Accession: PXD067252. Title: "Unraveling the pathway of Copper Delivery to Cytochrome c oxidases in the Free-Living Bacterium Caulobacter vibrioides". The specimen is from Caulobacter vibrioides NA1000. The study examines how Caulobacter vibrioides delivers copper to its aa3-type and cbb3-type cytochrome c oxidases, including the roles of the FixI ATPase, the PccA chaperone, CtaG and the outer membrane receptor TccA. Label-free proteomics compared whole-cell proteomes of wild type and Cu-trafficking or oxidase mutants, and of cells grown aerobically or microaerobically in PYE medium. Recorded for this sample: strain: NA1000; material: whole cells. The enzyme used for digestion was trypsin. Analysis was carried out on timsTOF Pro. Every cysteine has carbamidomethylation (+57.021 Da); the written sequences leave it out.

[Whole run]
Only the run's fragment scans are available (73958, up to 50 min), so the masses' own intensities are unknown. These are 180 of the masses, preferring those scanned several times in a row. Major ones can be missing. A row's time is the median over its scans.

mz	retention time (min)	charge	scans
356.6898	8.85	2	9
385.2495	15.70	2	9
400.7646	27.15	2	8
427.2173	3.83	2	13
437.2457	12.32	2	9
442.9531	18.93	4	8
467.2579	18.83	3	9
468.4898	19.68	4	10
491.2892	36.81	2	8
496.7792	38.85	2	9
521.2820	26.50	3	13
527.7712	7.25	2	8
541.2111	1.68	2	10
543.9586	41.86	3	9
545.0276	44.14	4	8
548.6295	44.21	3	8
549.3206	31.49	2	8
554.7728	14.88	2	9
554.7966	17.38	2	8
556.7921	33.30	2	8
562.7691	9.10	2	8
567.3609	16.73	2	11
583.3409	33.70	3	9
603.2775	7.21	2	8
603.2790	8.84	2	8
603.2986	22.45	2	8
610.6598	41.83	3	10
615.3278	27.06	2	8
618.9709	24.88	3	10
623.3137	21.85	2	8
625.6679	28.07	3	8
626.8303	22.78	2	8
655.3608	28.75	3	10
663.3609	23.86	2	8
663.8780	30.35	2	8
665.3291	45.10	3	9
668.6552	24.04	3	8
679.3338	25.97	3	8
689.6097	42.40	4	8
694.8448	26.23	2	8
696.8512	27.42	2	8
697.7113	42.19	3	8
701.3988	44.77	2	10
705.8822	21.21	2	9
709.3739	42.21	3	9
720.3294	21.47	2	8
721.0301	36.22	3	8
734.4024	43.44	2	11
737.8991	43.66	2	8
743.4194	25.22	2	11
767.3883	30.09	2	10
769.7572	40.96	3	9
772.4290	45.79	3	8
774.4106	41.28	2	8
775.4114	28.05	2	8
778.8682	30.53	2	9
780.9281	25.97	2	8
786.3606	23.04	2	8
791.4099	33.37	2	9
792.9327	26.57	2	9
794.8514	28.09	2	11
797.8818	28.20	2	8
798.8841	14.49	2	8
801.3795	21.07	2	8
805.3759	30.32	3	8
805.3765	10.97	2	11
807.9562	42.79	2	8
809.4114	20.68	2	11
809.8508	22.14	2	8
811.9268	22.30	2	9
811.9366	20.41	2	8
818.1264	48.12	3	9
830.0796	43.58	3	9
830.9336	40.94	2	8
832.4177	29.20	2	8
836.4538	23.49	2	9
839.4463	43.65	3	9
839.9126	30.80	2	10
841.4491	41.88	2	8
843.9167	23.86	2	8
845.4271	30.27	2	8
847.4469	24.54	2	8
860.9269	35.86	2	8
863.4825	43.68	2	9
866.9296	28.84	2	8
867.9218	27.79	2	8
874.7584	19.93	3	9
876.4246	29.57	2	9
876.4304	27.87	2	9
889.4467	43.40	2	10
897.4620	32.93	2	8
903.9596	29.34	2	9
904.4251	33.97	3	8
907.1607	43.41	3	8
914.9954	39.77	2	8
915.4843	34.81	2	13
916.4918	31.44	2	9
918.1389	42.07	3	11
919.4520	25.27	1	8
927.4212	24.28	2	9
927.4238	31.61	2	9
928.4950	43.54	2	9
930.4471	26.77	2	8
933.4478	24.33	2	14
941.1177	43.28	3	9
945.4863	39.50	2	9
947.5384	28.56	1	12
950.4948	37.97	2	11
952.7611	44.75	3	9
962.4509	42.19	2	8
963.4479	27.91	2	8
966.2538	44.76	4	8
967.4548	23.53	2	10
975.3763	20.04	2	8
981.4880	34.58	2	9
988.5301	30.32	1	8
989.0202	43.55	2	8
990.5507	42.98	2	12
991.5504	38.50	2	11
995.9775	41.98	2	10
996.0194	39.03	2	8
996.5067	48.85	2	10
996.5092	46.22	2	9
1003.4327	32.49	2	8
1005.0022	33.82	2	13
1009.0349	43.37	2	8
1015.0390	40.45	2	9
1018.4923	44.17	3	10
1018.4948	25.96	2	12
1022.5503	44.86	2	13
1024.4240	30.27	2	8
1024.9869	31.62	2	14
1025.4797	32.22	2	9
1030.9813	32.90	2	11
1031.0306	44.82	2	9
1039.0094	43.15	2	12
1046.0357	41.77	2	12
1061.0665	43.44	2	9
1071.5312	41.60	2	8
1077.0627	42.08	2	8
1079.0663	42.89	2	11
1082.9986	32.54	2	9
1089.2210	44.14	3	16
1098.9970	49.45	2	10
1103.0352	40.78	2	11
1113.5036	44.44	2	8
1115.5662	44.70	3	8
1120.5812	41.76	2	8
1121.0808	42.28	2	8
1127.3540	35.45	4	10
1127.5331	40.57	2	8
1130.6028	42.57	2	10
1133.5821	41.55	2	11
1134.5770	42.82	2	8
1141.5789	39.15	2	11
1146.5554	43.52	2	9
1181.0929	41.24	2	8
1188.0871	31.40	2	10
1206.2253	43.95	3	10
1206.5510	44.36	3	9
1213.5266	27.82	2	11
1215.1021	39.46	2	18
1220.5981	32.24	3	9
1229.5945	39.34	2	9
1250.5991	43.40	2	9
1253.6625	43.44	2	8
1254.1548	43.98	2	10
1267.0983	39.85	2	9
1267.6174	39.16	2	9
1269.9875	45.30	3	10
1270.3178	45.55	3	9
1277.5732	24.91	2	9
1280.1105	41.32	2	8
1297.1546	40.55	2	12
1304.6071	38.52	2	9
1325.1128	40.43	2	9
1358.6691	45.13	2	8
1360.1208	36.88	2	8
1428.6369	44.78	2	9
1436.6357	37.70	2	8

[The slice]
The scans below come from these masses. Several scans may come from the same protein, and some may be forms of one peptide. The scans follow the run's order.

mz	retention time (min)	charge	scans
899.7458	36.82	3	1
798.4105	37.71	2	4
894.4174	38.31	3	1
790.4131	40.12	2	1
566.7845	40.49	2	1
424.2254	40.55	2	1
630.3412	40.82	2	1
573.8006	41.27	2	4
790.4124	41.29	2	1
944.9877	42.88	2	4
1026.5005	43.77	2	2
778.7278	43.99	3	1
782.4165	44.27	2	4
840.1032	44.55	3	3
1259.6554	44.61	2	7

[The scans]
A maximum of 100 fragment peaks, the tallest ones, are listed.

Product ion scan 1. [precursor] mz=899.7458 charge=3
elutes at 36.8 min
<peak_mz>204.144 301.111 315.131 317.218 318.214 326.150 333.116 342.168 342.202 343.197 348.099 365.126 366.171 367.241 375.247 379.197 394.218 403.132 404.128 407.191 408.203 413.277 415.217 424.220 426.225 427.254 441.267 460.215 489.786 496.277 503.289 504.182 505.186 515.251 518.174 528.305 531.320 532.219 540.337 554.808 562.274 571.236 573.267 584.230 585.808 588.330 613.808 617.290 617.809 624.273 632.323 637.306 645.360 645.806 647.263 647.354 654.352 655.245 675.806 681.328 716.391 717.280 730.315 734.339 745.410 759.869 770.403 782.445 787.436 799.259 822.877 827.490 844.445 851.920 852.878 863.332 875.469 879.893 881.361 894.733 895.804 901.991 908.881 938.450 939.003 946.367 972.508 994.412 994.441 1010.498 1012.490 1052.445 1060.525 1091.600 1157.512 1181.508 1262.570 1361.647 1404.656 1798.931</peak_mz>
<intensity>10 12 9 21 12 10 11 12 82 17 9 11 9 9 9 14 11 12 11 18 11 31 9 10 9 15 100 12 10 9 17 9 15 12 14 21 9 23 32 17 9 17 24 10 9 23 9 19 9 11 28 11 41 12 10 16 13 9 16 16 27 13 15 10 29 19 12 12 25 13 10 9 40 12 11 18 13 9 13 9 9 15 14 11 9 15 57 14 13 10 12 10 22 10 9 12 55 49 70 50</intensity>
Fragment ions: 531.320 -> y5; 588.330 -> y6; 645.360 -> y7; 716.391 -> y8; 787.436 -> y9; 394.218 -> y9++; 844.445 -> y10; 972.508 -> y12; 617.290 -> y15++; 645.806 -> y16++; 1404.656 -> y18; 407.191 -> b4; 881.361 -> b9; 994.441 -> b10; 770.403 -> y9-NH3; 613.808 -> y16-CH4SO++; 637.306 -> y16-NH3++; 863.332 -> b9-H2O; 379.197 -> a4; 315.131 -> int. AGAD; 365.126 -> int. GFC
Possible sequences:
#1 TTGFCAGADLGELGGGGGM[Oxidation]AGGAAGGEAALK [0.90]

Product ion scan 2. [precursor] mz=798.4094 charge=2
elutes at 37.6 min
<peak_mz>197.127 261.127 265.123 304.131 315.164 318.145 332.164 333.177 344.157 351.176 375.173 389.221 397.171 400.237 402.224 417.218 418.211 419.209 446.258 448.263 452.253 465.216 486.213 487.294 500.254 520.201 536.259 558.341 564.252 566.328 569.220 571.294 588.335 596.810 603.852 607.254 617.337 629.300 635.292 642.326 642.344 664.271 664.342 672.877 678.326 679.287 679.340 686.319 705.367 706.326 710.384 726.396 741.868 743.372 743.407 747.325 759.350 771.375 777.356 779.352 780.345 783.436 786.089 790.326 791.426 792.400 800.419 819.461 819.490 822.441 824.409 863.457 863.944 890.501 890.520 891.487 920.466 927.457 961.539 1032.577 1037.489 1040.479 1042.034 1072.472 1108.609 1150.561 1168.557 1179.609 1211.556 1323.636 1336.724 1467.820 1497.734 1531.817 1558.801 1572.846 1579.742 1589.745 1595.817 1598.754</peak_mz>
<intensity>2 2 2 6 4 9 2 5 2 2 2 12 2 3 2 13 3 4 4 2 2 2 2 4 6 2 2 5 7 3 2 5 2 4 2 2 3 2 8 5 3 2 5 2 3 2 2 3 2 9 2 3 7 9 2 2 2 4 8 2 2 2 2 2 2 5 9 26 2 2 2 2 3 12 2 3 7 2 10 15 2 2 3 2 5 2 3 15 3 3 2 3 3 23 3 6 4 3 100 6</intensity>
Fragment ions: 333.177 -> y3; 446.258 -> y4; 819.461 -> y7; 890.501 -> y8; 961.539 -> y9; 1032.577 -> y10; 1179.609 -> y11; 741.868 -> y14++; 261.127 -> b2; 318.145 -> b3; 417.218 -> b4; 564.252 -> b5; 635.292 -> b6; 706.326 -> b7; 777.356 -> b8; 1037.489 -> b10; 1150.561 -> b11; 315.164 -> y3-H2O; 197.127 -> b2-CH4SO; 500.254 -> b5-CH4SO; 571.294 -> b6-CH4SO; 642.326 -> b7-CH4SO; 759.350 -> b8-H2O; 389.221 -> a4; 536.259 -> a5; 1595.817 -> p; 304.131 -> int. M[Oxidation]GV; 375.173 -> int. GVM[Oxidation]A; 487.294 -> int. PYLL
Possible sequences:
#1 LM[Oxidation]GVM[Oxidation]AAAPYLLEGK [0.99]

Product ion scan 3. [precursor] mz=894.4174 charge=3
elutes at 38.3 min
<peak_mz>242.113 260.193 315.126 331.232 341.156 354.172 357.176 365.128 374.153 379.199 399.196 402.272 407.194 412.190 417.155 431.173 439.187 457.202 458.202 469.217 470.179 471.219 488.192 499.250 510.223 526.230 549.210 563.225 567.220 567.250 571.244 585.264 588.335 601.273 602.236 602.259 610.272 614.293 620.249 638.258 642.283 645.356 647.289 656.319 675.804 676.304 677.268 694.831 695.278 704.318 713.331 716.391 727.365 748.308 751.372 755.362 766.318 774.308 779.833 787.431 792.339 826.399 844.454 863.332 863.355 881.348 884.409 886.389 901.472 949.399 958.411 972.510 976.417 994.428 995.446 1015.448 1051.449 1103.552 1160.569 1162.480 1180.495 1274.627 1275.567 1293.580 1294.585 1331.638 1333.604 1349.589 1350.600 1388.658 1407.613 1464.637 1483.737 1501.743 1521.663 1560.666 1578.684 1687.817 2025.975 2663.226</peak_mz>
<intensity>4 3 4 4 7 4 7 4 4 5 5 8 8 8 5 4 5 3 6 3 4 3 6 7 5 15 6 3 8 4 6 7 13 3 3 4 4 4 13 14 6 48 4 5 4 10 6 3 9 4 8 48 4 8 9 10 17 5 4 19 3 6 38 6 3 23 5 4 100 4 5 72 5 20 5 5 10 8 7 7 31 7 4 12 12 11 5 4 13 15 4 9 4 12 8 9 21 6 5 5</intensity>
Compared with scan 1, this peptide measures about 15.99 Da lighter. The peaks in common include scan 1's b9, b10, y6, y7, y8, y9, y10 and y12. Shifted by that mass: scan 1's y18 to 1388.658.
Fragment ions: 260.193 -> y2; 331.232 -> y3; 402.272 -> y4; 588.335 -> y6; 645.356 -> y7; 716.391 -> y8; 787.431 -> y9; 844.454 -> y10; 901.472 -> y11; 972.510 -> y12; 1103.552 -> y13; 1160.569 -> y14; 1274.627 -> y16; 1331.638 -> y17; 1388.658 -> y18; 694.831 -> y18++; 1501.743 -> y19; 751.372 -> y19++; 1687.817 -> y21; 407.194 -> b4; 567.220 -> b5; 638.258 -> b6; 695.278 -> b7; 766.318 -> b8; 881.348 -> b9; 994.428 -> b10; 1051.449 -> b11; 1180.495 -> b12; 1293.580 -> b13; 1350.600 -> b14; 1407.613 -> b15; 1464.637 -> b16; 1521.663 -> b17; 1578.684 -> b18; 1483.737 -> y19-H2O; 2025.975 -> y25-H2O; 242.113 -> b3-H2O; 549.210 -> b5-H2O; 620.249 -> b6-H2O; 677.268 -> b7-H2O; 748.308 -> b8-H2O; 863.332 -> b9-H2O; 976.417 -> b10-H2O; 1162.480 -> b12-H2O; 1275.567 -> b13-H2O; 1560.666 -> b18-H2O; 379.199 -> a4; 357.176 -> int. GADL; 365.128 -> int. GFC; 1294.585 -> b13 13C
Possible sequences:
#1 TTGFCAGADLGELGGGGGMAGGAAGGEAALK [0.99]

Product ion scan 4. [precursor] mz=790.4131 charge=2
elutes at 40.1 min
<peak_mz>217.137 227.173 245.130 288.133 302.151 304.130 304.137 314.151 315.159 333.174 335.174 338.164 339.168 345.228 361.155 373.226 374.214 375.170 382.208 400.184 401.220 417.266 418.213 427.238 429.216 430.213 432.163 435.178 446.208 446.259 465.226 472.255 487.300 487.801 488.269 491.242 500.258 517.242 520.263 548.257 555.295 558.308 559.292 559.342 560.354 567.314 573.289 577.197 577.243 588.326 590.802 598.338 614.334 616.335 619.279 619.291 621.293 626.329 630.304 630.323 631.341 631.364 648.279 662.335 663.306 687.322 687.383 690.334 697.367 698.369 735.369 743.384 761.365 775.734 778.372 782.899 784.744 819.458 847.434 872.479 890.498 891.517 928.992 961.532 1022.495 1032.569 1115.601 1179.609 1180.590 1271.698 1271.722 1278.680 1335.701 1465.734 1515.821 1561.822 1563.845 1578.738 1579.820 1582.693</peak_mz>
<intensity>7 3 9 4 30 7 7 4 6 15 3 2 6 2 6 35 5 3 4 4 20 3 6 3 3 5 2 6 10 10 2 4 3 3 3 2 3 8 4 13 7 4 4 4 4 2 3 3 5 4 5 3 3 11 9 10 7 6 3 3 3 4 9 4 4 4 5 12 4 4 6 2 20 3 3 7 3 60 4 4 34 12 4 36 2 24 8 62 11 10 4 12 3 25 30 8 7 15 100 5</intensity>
Compared with scan 2, the neutral mass is about 15.99 Da lighter. Shared peaks include that scan's y3, y4, y7, y8, y9, y10 and y11. Moved by the same mass: that scan's b2 to 245.130, b3 to 302.151, b4 to 401.220, b5 to 548.257, b6 to 619.291.
Fragment ions: 333.174 -> y3; 446.259 -> y4; 559.342 -> y5; 819.458 -> y7; 890.498 -> y8; 961.532 -> y9; 1032.569 -> y10; 1179.609 -> y11; 1278.680 -> y12; 1335.701 -> y13; 245.130 -> b2; 302.151 -> b3; 401.220 -> b4; 548.257 -> b5; 619.291 -> b6; 690.334 -> b7; 761.365 -> b8; 872.479 -> y8-H2O; 1115.601 -> y11-CH4SO; 1271.698 -> y13-CH4SO; 555.295 -> b6-CH4SO; 626.329 -> b7-CH4SO; 697.367 -> b8-CH4SO; 217.137 -> a2; 373.226 -> a4; 520.263 -> a5; 662.335 -> a7; 1579.820 -> p; 227.173 -> int. LL; 304.130 -> int. GVM[Oxidation]; 361.155 -> int. M[Oxidation]AAA; 375.170 -> int. GVM[Oxidation]A; 616.335 -> int. PYLLE
Possible sequences:
#1 LMGVM[Oxidation]AAAPYLLEGK [0.99]

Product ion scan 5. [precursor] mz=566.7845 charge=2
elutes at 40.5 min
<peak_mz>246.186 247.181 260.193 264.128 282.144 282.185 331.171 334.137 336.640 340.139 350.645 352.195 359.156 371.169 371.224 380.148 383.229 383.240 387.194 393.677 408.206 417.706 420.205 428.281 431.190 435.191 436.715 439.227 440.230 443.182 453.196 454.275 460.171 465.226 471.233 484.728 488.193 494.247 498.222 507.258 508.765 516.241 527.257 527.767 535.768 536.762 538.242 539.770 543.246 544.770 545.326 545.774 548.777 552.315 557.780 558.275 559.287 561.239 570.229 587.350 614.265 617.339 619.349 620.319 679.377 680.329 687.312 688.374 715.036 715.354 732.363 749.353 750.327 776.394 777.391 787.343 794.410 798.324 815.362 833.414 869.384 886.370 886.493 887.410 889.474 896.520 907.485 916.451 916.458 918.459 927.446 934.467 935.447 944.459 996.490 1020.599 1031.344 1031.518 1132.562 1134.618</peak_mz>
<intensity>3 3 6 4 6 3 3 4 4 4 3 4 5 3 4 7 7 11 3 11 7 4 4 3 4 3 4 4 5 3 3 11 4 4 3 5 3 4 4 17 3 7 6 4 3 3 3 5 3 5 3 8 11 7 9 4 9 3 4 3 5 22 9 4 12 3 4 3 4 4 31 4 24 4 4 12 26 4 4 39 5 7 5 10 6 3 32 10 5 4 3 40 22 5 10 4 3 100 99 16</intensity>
Fragment ions: 383.240 -> y3; 454.275 -> y4; 617.339 -> y5; 732.363 -> y6; 833.414 -> y7; 934.467 -> y8; 1031.518 -> y9; 750.327 -> b7; 715.354 -> y6-NH3; 408.206 -> y7-H2O++; 916.451 -> y8-H2O; 507.258 -> y9-H2O++; 282.144 -> b3-H2O; 498.222 -> b5-H2O; 869.384 -> b8-H2O; 435.191 -> b8-H2O++; 484.728 -> b9-H2O++; 557.780 -> p-H2O++; 558.275 -> p-NH3++; 1132.562 -> p; 471.233 -> int. YAHV
Possible sequences:
#1 TPTTDYAHVK [0.99]

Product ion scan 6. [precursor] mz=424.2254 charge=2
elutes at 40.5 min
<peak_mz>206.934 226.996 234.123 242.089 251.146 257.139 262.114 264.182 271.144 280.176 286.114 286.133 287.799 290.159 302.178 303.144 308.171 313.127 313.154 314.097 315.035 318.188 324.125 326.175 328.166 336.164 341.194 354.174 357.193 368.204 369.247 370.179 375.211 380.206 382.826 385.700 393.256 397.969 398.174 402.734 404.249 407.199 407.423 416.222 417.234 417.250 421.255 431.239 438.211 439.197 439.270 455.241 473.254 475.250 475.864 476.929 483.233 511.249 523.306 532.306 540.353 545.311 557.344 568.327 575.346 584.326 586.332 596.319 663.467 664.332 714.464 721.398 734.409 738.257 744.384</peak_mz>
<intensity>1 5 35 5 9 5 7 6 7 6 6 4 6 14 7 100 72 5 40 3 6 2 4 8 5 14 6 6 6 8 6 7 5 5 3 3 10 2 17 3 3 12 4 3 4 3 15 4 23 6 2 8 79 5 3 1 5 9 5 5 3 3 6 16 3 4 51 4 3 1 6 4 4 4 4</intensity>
Fragment ions: 303.144 -> y2; 416.222 -> y3; 473.254 -> y4; 586.332 -> y5; 262.114 -> b2; 545.311 -> b5; 455.241 -> y4-H2O; 357.193 -> b3-H2O; 234.123 -> a2; 308.171 -> int. GIH; 421.255 -> int. IGIH
Possible sequences:
#1 NFIGIHF [0.90]

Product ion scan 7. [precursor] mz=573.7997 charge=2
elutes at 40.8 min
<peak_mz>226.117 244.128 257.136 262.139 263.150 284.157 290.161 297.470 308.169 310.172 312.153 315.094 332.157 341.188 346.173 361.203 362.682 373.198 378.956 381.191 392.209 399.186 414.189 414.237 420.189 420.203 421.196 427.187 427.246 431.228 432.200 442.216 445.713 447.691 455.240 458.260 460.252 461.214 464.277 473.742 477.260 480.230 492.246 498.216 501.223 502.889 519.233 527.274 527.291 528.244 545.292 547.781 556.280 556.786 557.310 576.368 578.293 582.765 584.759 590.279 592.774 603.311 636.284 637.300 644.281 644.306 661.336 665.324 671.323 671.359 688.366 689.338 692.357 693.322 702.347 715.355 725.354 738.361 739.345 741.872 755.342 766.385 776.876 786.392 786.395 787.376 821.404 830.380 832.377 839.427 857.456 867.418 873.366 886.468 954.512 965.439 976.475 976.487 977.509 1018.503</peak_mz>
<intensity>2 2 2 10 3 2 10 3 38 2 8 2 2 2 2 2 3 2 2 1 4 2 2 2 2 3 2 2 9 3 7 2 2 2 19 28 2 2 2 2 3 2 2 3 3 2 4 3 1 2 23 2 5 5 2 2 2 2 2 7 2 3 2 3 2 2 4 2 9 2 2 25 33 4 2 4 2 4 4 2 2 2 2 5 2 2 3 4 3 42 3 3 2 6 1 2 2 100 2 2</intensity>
Fragment ions: 262.139 -> y2; 361.203 -> y3; 458.260 -> y4; 545.292 -> y5; 692.357 -> y6; 839.427 -> y7; 976.487 -> y8; 308.169 -> b3; 455.240 -> b4; 689.338 -> b6; 786.392 -> b7; 244.128 -> y2-H2O; 480.230 -> y8-NH3++; 290.161 -> b3-H2O; 671.323 -> b6-H2O; 427.246 -> a4; 284.157 -> int. SPV; 312.153 -> int. PVD; 332.157 -> int. FSP; 399.186 -> int. SPVD; 431.228 -> int. FSPV; 432.200 -> int. HFF; 519.233 -> int. HFFS
Possible sequences:
#1 GIHFFSPVDK [0.99]

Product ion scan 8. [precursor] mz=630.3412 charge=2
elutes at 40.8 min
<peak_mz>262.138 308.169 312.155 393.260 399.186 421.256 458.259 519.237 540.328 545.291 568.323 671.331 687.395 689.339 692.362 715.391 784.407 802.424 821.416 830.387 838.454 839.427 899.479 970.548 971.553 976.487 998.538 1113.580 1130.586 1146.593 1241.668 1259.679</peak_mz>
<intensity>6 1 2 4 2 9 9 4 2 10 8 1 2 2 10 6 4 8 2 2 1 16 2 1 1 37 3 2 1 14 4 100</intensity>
Against scan 7, this peptide measures about 113.08 Da heavier. Recurring here: that scan's y2, y4, y5, y6, y7 and y8. Shifted by that mass: that scan's b3 to 421.256 (b4 here), b4 to 568.323 (b5 here), b6 to 802.424 (b7 here), b7 to 899.479 (b8 here).
Fragment ions: 262.138 -> y2; 458.259 -> y4; 545.291 -> y5; 692.362 -> y6; 839.427 -> y7; 976.487 -> y8; 1146.593 -> y10; 421.256 -> b4; 568.323 -> b5; 715.391 -> b6; 802.424 -> b7; 899.479 -> b8; 998.538 -> b9; 1113.580 -> b10; 821.416 -> y7-H2O; 784.407 -> b7-H2O; 393.260 -> a4; 540.328 -> a5; 687.395 -> a6; 970.548 -> a9; 1259.679 -> p; 308.169 -> int. GIH; 312.155 -> int. PVD; 399.186 -> int. SPVD; 519.237 -> int. HFFS; 971.553 -> a9 13C
Possible sequences:
#1 IGIHFFSPVDK [0.99]

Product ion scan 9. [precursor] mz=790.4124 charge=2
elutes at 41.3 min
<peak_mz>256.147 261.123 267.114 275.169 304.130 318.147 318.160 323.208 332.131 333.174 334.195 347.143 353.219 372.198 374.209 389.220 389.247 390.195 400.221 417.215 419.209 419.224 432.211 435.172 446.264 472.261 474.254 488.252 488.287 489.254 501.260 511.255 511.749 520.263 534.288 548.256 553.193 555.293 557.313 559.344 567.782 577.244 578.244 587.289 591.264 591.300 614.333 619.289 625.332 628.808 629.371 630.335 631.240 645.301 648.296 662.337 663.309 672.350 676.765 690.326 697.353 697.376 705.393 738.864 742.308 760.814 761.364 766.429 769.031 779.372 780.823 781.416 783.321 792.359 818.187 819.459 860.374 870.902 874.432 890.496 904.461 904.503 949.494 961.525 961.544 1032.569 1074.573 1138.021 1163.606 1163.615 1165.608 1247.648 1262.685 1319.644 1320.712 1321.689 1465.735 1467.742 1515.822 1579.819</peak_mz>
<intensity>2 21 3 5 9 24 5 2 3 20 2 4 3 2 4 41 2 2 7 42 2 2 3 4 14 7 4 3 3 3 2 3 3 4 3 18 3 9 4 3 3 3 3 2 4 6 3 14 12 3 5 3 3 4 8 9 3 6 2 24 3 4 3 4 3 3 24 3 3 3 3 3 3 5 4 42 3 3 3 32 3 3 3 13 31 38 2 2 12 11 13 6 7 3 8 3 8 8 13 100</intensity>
Same precursor as scan 4. A modification may sit on another residue here, which would move the fragments between the two sites. Shared peaks include scan 4's b8, y3, y4, y5, y7, y8, y9 and y10.
Fragment ions: 333.174 -> y3; 446.264 -> y4; 559.344 -> y5; 819.459 -> y7; 890.496 -> y8; 961.544 -> y9; 1032.569 -> y10; 1163.615 -> y11; 1262.685 -> y12; 261.123 -> b2; 318.147 -> b3; 417.215 -> b4; 548.256 -> b5; 619.289 -> b6; 690.326 -> b7; 761.364 -> b8; 1247.648 -> b12; 705.393 -> y6-NH3; 472.261 -> y9-H2O++; 353.219 -> b4-CH4SO; 555.293 -> b6-CH4SO; 389.220 -> a4; 520.263 -> a5; 591.300 -> a6; 662.337 -> a7; 781.416 -> p-H2O++; 1579.819 -> p; 304.130 -> int. M[Oxidation]GV; 374.209 -> int. PYL; 435.172 -> int. M[Oxidation]GVM
Possible sequences:
#1 LM[Oxidation]GVMAAAPYLLEGK [0.99]

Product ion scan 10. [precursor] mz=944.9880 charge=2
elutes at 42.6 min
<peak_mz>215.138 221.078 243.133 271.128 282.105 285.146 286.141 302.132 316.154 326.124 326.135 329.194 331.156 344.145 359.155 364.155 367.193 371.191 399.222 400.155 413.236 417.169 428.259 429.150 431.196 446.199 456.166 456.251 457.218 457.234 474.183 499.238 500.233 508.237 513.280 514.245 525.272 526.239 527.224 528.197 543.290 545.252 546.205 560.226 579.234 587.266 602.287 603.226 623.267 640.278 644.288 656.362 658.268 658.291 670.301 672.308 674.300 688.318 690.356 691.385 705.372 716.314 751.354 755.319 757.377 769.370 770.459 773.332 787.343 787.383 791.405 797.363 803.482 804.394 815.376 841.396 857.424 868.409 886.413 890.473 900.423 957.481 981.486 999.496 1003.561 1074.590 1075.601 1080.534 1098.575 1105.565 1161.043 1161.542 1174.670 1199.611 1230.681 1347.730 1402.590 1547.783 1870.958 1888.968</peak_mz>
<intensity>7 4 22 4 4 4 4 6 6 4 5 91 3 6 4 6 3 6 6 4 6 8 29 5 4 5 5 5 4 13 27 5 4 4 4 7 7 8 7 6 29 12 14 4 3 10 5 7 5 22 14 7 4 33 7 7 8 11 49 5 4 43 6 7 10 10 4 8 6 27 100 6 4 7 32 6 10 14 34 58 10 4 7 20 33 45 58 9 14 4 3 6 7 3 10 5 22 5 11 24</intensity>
Fragment ions: 329.194 -> y3; 428.259 -> y4; 543.290 -> y5; 690.356 -> y6; 791.405 -> y7; 890.473 -> y8; 1003.561 -> y9; 1074.590 -> y10; 1230.681 -> y12; 1547.783 -> y15; 243.133 -> b2; 457.234 -> b4; 716.314 -> b7; 815.376 -> b8; 886.413 -> b9; 999.496 -> b10; 1098.575 -> b11; 1199.611 -> b12; 525.272 -> y5-H2O; 797.363 -> b8-H2O; 868.409 -> b9-H2O; 981.486 -> b10-H2O; 215.138 -> a2; 688.318 -> a7; 787.383 -> a8; 1888.968 -> p; 302.132 -> int. VDS; 326.135 -> int. EVD-H2O; 344.145 -> int. EVD; 359.155 -> int. SDGV; 1075.601 -> y10 13C
Possible sequences:
#1 IEVDSDGVALVTFDVPGR [0.99]

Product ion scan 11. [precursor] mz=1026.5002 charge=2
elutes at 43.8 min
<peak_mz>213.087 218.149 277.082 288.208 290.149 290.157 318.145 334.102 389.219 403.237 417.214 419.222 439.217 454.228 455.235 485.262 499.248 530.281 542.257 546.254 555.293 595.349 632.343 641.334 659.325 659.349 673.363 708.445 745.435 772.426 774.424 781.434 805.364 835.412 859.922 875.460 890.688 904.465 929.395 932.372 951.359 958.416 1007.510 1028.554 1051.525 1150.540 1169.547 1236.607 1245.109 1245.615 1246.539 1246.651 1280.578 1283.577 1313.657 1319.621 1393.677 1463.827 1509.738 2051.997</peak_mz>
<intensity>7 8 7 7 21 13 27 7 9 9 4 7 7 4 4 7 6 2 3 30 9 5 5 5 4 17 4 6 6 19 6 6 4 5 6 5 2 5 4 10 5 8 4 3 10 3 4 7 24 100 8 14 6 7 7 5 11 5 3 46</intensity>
Fragment ions: 218.149 -> y2; 1280.578 -> y12; 1393.677 -> y13; 318.145 -> b3; 417.214 -> b4; 546.254 -> b5; 659.349 -> b6; 772.426 -> b7; 1319.621 -> b12; 595.349 -> b6-CH4SO; 641.334 -> b6-H2O; 290.157 -> a3; 389.219 -> a4; 2051.997 -> p
Possible sequences:
#1 M[Oxidation]GLVEIIMGEETSDEALAK [0.90]

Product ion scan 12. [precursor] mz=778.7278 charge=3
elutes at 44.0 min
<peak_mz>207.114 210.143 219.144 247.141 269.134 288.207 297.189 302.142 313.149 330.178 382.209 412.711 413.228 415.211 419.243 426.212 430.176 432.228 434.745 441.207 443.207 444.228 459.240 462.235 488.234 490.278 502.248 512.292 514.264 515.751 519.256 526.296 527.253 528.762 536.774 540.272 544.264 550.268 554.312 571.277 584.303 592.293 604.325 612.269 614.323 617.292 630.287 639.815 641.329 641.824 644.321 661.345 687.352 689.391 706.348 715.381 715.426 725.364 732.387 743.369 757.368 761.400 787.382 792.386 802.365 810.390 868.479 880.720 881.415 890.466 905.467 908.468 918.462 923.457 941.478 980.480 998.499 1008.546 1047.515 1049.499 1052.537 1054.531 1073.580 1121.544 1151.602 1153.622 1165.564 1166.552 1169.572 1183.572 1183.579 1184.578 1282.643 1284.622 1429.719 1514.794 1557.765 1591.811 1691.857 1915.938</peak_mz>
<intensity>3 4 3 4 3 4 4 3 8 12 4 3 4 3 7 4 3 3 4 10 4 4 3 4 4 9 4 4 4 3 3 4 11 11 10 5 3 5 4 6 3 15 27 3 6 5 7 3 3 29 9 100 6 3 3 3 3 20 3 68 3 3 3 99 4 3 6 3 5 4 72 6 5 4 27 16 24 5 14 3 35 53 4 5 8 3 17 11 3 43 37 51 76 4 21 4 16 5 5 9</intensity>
Fragment ions: 288.207 -> y2; 419.243 -> y3; 490.278 -> y4; 604.325 -> y5; 661.345 -> y6; 792.386 -> y7; 905.467 -> y8; 1052.537 -> y9; 1151.602 -> y10; 1591.811 -> y15; 382.209 -> b5; 743.369 -> b8; 941.478 -> b10; 998.499 -> b11; 1183.572 -> b13; 1282.643 -> b14; 1429.719 -> b15; 1915.938 -> b20; 644.321 -> y6-NH3; 725.364 -> b8-H2O; 923.457 -> b10-H2O; 980.480 -> b11-H2O; 1165.564 -> b13-H2O; 1166.552 -> b13-NH3; 715.381 -> a8; 313.149 -> int. PTGG; 432.228 -> int. GQVF; 441.207 -> int. PTGGQ; 617.292 -> int. PYTPTG; 1184.578 -> b13 13C
Possible sequences:
#1 LPGGGPYTPTGGQVFIMGNAMLR [0.95]

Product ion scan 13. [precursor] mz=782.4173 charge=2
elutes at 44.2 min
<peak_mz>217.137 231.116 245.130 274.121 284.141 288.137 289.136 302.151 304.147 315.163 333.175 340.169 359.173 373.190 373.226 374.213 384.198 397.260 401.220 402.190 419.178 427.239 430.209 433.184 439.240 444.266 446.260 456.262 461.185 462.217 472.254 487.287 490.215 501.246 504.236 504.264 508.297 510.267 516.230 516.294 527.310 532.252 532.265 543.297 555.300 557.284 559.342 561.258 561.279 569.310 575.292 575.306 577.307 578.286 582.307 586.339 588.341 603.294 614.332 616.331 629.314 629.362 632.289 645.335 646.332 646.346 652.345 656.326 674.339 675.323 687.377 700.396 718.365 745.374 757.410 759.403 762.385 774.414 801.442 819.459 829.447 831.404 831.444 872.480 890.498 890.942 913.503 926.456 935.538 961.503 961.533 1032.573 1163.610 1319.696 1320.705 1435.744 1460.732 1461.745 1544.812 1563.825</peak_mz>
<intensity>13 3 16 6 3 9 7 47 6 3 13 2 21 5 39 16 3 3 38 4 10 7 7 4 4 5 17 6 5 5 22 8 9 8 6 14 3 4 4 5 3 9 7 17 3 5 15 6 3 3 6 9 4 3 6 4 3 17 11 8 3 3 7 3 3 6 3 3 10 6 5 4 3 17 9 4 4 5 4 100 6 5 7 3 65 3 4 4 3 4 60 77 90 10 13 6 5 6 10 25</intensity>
Compared with scan 9, this peptide measures about 15.99 Da lighter. The peaks in common include that scan's y3, y4, y5, y7, y8, y9, y10 and y11. Moved by the same mass: scan 9's b2 to 245.130, b3 to 302.151, b4 to 401.220, b5 to 532.265, b6 to 603.294.
Fragment ions: 333.175 -> y3; 446.260 -> y4; 559.342 -> y5; 819.459 -> y7; 890.498 -> y8; 961.533 -> y9; 1032.573 -> y10; 1163.610 -> y11; 582.307 -> y11++; 1319.696 -> y13; 245.130 -> b2; 302.151 -> b3; 401.220 -> b4; 532.265 -> b5; 603.294 -> b6; 674.339 -> b7; 745.374 -> b8; 315.163 -> y3-H2O; 801.442 -> y7-H2O; 872.480 -> y8-H2O; 284.141 -> b3-H2O; 656.326 -> b7-H2O; 217.137 -> a2; 373.226 -> a4; 504.264 -> a5; 575.306 -> a6; 1563.825 -> p; 231.116 -> int. VM; 274.121 -> int. MAA; 288.137 -> int. MGV; 359.173 -> int. GVMA; 373.190 -> int. VMAA; 419.178 -> int. MGVM; 487.287 -> int. PYLL; 616.331 -> int. PYLLE; 1320.705 -> y13 13C
Possible sequences:
#1 LMGVMAAAPYLLEGK [0.99]

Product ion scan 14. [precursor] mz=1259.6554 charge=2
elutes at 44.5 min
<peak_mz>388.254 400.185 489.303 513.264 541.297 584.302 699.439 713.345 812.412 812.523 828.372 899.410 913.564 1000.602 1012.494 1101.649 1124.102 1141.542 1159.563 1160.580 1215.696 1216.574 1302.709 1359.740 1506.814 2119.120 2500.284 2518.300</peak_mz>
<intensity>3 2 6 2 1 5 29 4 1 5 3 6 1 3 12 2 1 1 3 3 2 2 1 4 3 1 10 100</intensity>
Fragment ions: 388.254 -> y4; 489.303 -> y5; 699.439 -> y7; 812.523 -> y8; 913.564 -> y9; 1000.602 -> y10; 1101.649 -> y11; 1215.696 -> y12; 1302.709 -> y13; 1359.740 -> y14; 1506.814 -> y15; 2119.120 -> y21; 1124.102 -> y22++; 400.185 -> b4; 513.264 -> b5; 584.302 -> b6; 713.345 -> b7; 828.372 -> b8; 899.410 -> b9; 1012.494 -> b10; 1159.563 -> b11; 1216.574 -> b12; 1141.542 -> b11-H2O; 2518.300 -> p
Possible sequences:
#1 AEAQLAEDAIFGSNTSTLPITGLAK [0.99]

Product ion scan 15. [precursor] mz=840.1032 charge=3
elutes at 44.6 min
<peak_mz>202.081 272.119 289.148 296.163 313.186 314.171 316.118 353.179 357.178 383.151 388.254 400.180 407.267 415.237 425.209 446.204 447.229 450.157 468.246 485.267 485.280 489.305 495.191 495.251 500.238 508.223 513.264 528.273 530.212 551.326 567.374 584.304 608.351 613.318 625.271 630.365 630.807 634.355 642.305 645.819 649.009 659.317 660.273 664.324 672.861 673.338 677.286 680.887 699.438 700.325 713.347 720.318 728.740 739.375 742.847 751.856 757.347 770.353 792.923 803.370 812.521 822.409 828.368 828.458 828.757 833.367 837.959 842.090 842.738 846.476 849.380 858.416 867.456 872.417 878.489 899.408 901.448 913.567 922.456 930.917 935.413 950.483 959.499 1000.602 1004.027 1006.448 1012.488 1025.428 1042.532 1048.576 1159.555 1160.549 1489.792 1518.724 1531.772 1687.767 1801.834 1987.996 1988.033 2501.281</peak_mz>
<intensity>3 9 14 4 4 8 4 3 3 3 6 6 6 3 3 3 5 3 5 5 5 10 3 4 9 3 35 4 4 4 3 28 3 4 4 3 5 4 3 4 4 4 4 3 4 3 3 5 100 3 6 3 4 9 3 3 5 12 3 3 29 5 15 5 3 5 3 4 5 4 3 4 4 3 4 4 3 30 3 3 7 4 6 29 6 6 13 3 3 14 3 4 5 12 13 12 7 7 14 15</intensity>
The same neutral mass as scan 14, at another charge and at about the same time. The peaks in common include that scan's b10, b11, y4, y5, y7, y8, y9 and y10.
Fragment ions: 388.254 -> y4; 489.305 -> y5; 699.438 -> y7; 812.521 -> y8; 913.567 -> y9; 1000.602 -> y10; 551.326 -> y11++; 608.351 -> y12++; 272.119 -> b3; 400.180 -> b4; 513.264 -> b5; 584.304 -> b6; 713.347 -> b7; 828.368 -> b8; 899.408 -> b9; 1012.488 -> b10; 1159.555 -> b11; 1518.724 -> b15; 1489.792 -> y15-NH3; 959.499 -> y19-NH3++; 1988.033 -> y20-H2O; 383.151 -> b4-NH3; 495.251 -> b5-H2O; 1801.834 -> b18-H2O; 485.267 -> a5; 202.081 -> int. SN; 313.186 -> int. AQL; 314.171 -> int. LAE; 1160.549 -> b11 13C
Possible sequences:
#1 AEAQLAEDAIFGSNTSTLPITGLAK [0.99]

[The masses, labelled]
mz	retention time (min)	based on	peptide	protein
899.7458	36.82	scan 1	TTGFCAGADLGELGGGGGM[Oxidation]AGGAAGGEAALK	Multifunctional fatty acid oxidation complex subunit alpha FadJ (A0A0H3C4F3)
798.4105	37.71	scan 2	LM[Oxidation]GVM[Oxidation]AAAPYLLEGK	Multifunctional fatty acid oxidation complex subunit alpha FadJ (A0A0H3C4F3)
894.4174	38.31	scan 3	TTGFCAGADLGELGGGGGMAGGAAGGEAALK	Multifunctional fatty acid oxidation complex subunit alpha FadJ (A0A0H3C4F3)
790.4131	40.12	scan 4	LMGVM[Oxidation]AAAPYLLEGK	Multifunctional fatty acid oxidation complex subunit alpha FadJ (A0A0H3C4F3)
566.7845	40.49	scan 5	TPTTDYAHVK	Multifunctional fatty acid oxidation complex subunit alpha FadJ (A0A0H3C4F3)
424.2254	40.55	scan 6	NFIGIHF	Multifunctional fatty acid oxidation complex subunit alpha FadJ (A0A0H3C4F3)
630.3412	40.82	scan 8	IGIHFFSPVDK	Multifunctional fatty acid oxidation complex subunit alpha FadJ (A0A0H3C4F3)
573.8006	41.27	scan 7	GIHFFSPVDK	Multifunctional fatty acid oxidation complex subunit alpha FadJ (A0A0H3C4F3)
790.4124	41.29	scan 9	LM[Oxidation]GVMAAAPYLLEGK	Multifunctional fatty acid oxidation complex subunit alpha FadJ (A0A0H3C4F3)
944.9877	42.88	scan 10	IEVDSDGVALVTFDVPGR	Multifunctional fatty acid oxidation complex subunit alpha FadJ (A0A0H3C4F3)
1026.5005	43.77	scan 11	M[Oxidation]GLVEIIMGEETSDEALAK	Multifunctional fatty acid oxidation complex subunit alpha FadJ (A0A0H3C4F3)
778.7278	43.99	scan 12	LPGGGPYTPTGGQVFIMGNAMLR	Multifunctional fatty acid oxidation complex subunit alpha FadJ (A0A0H3C4F3)
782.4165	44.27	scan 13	LMGVMAAAPYLLEGK	Multifunctional fatty acid oxidation complex subunit alpha FadJ (A0A0H3C4F3)
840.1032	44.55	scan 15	AEAQLAEDAIFGSNTSTLPITGLAK	Multifunctional fatty acid oxidation complex subunit alpha FadJ (A0A0H3C4F3)
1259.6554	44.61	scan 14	AEAQLAEDAIFGSNTSTLPITGLAK	Multifunctional fatty acid oxidation complex subunit alpha FadJ (A0A0H3C4F3)

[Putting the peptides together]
- Scans 1, 2, 3, 4, 5, 6, 7, 8, 9, 10, 11, 12, 13, 14 and 15: 10 peptides of Multifunctional fatty acid oxidation complex subunit alpha FadJ (CCNA_00074, A0A0H3C4F3). These scans cover residues 6-23, 59-89, 166-180, 227-249, 392-401, 424-448 and 455-486 of its 733 residues.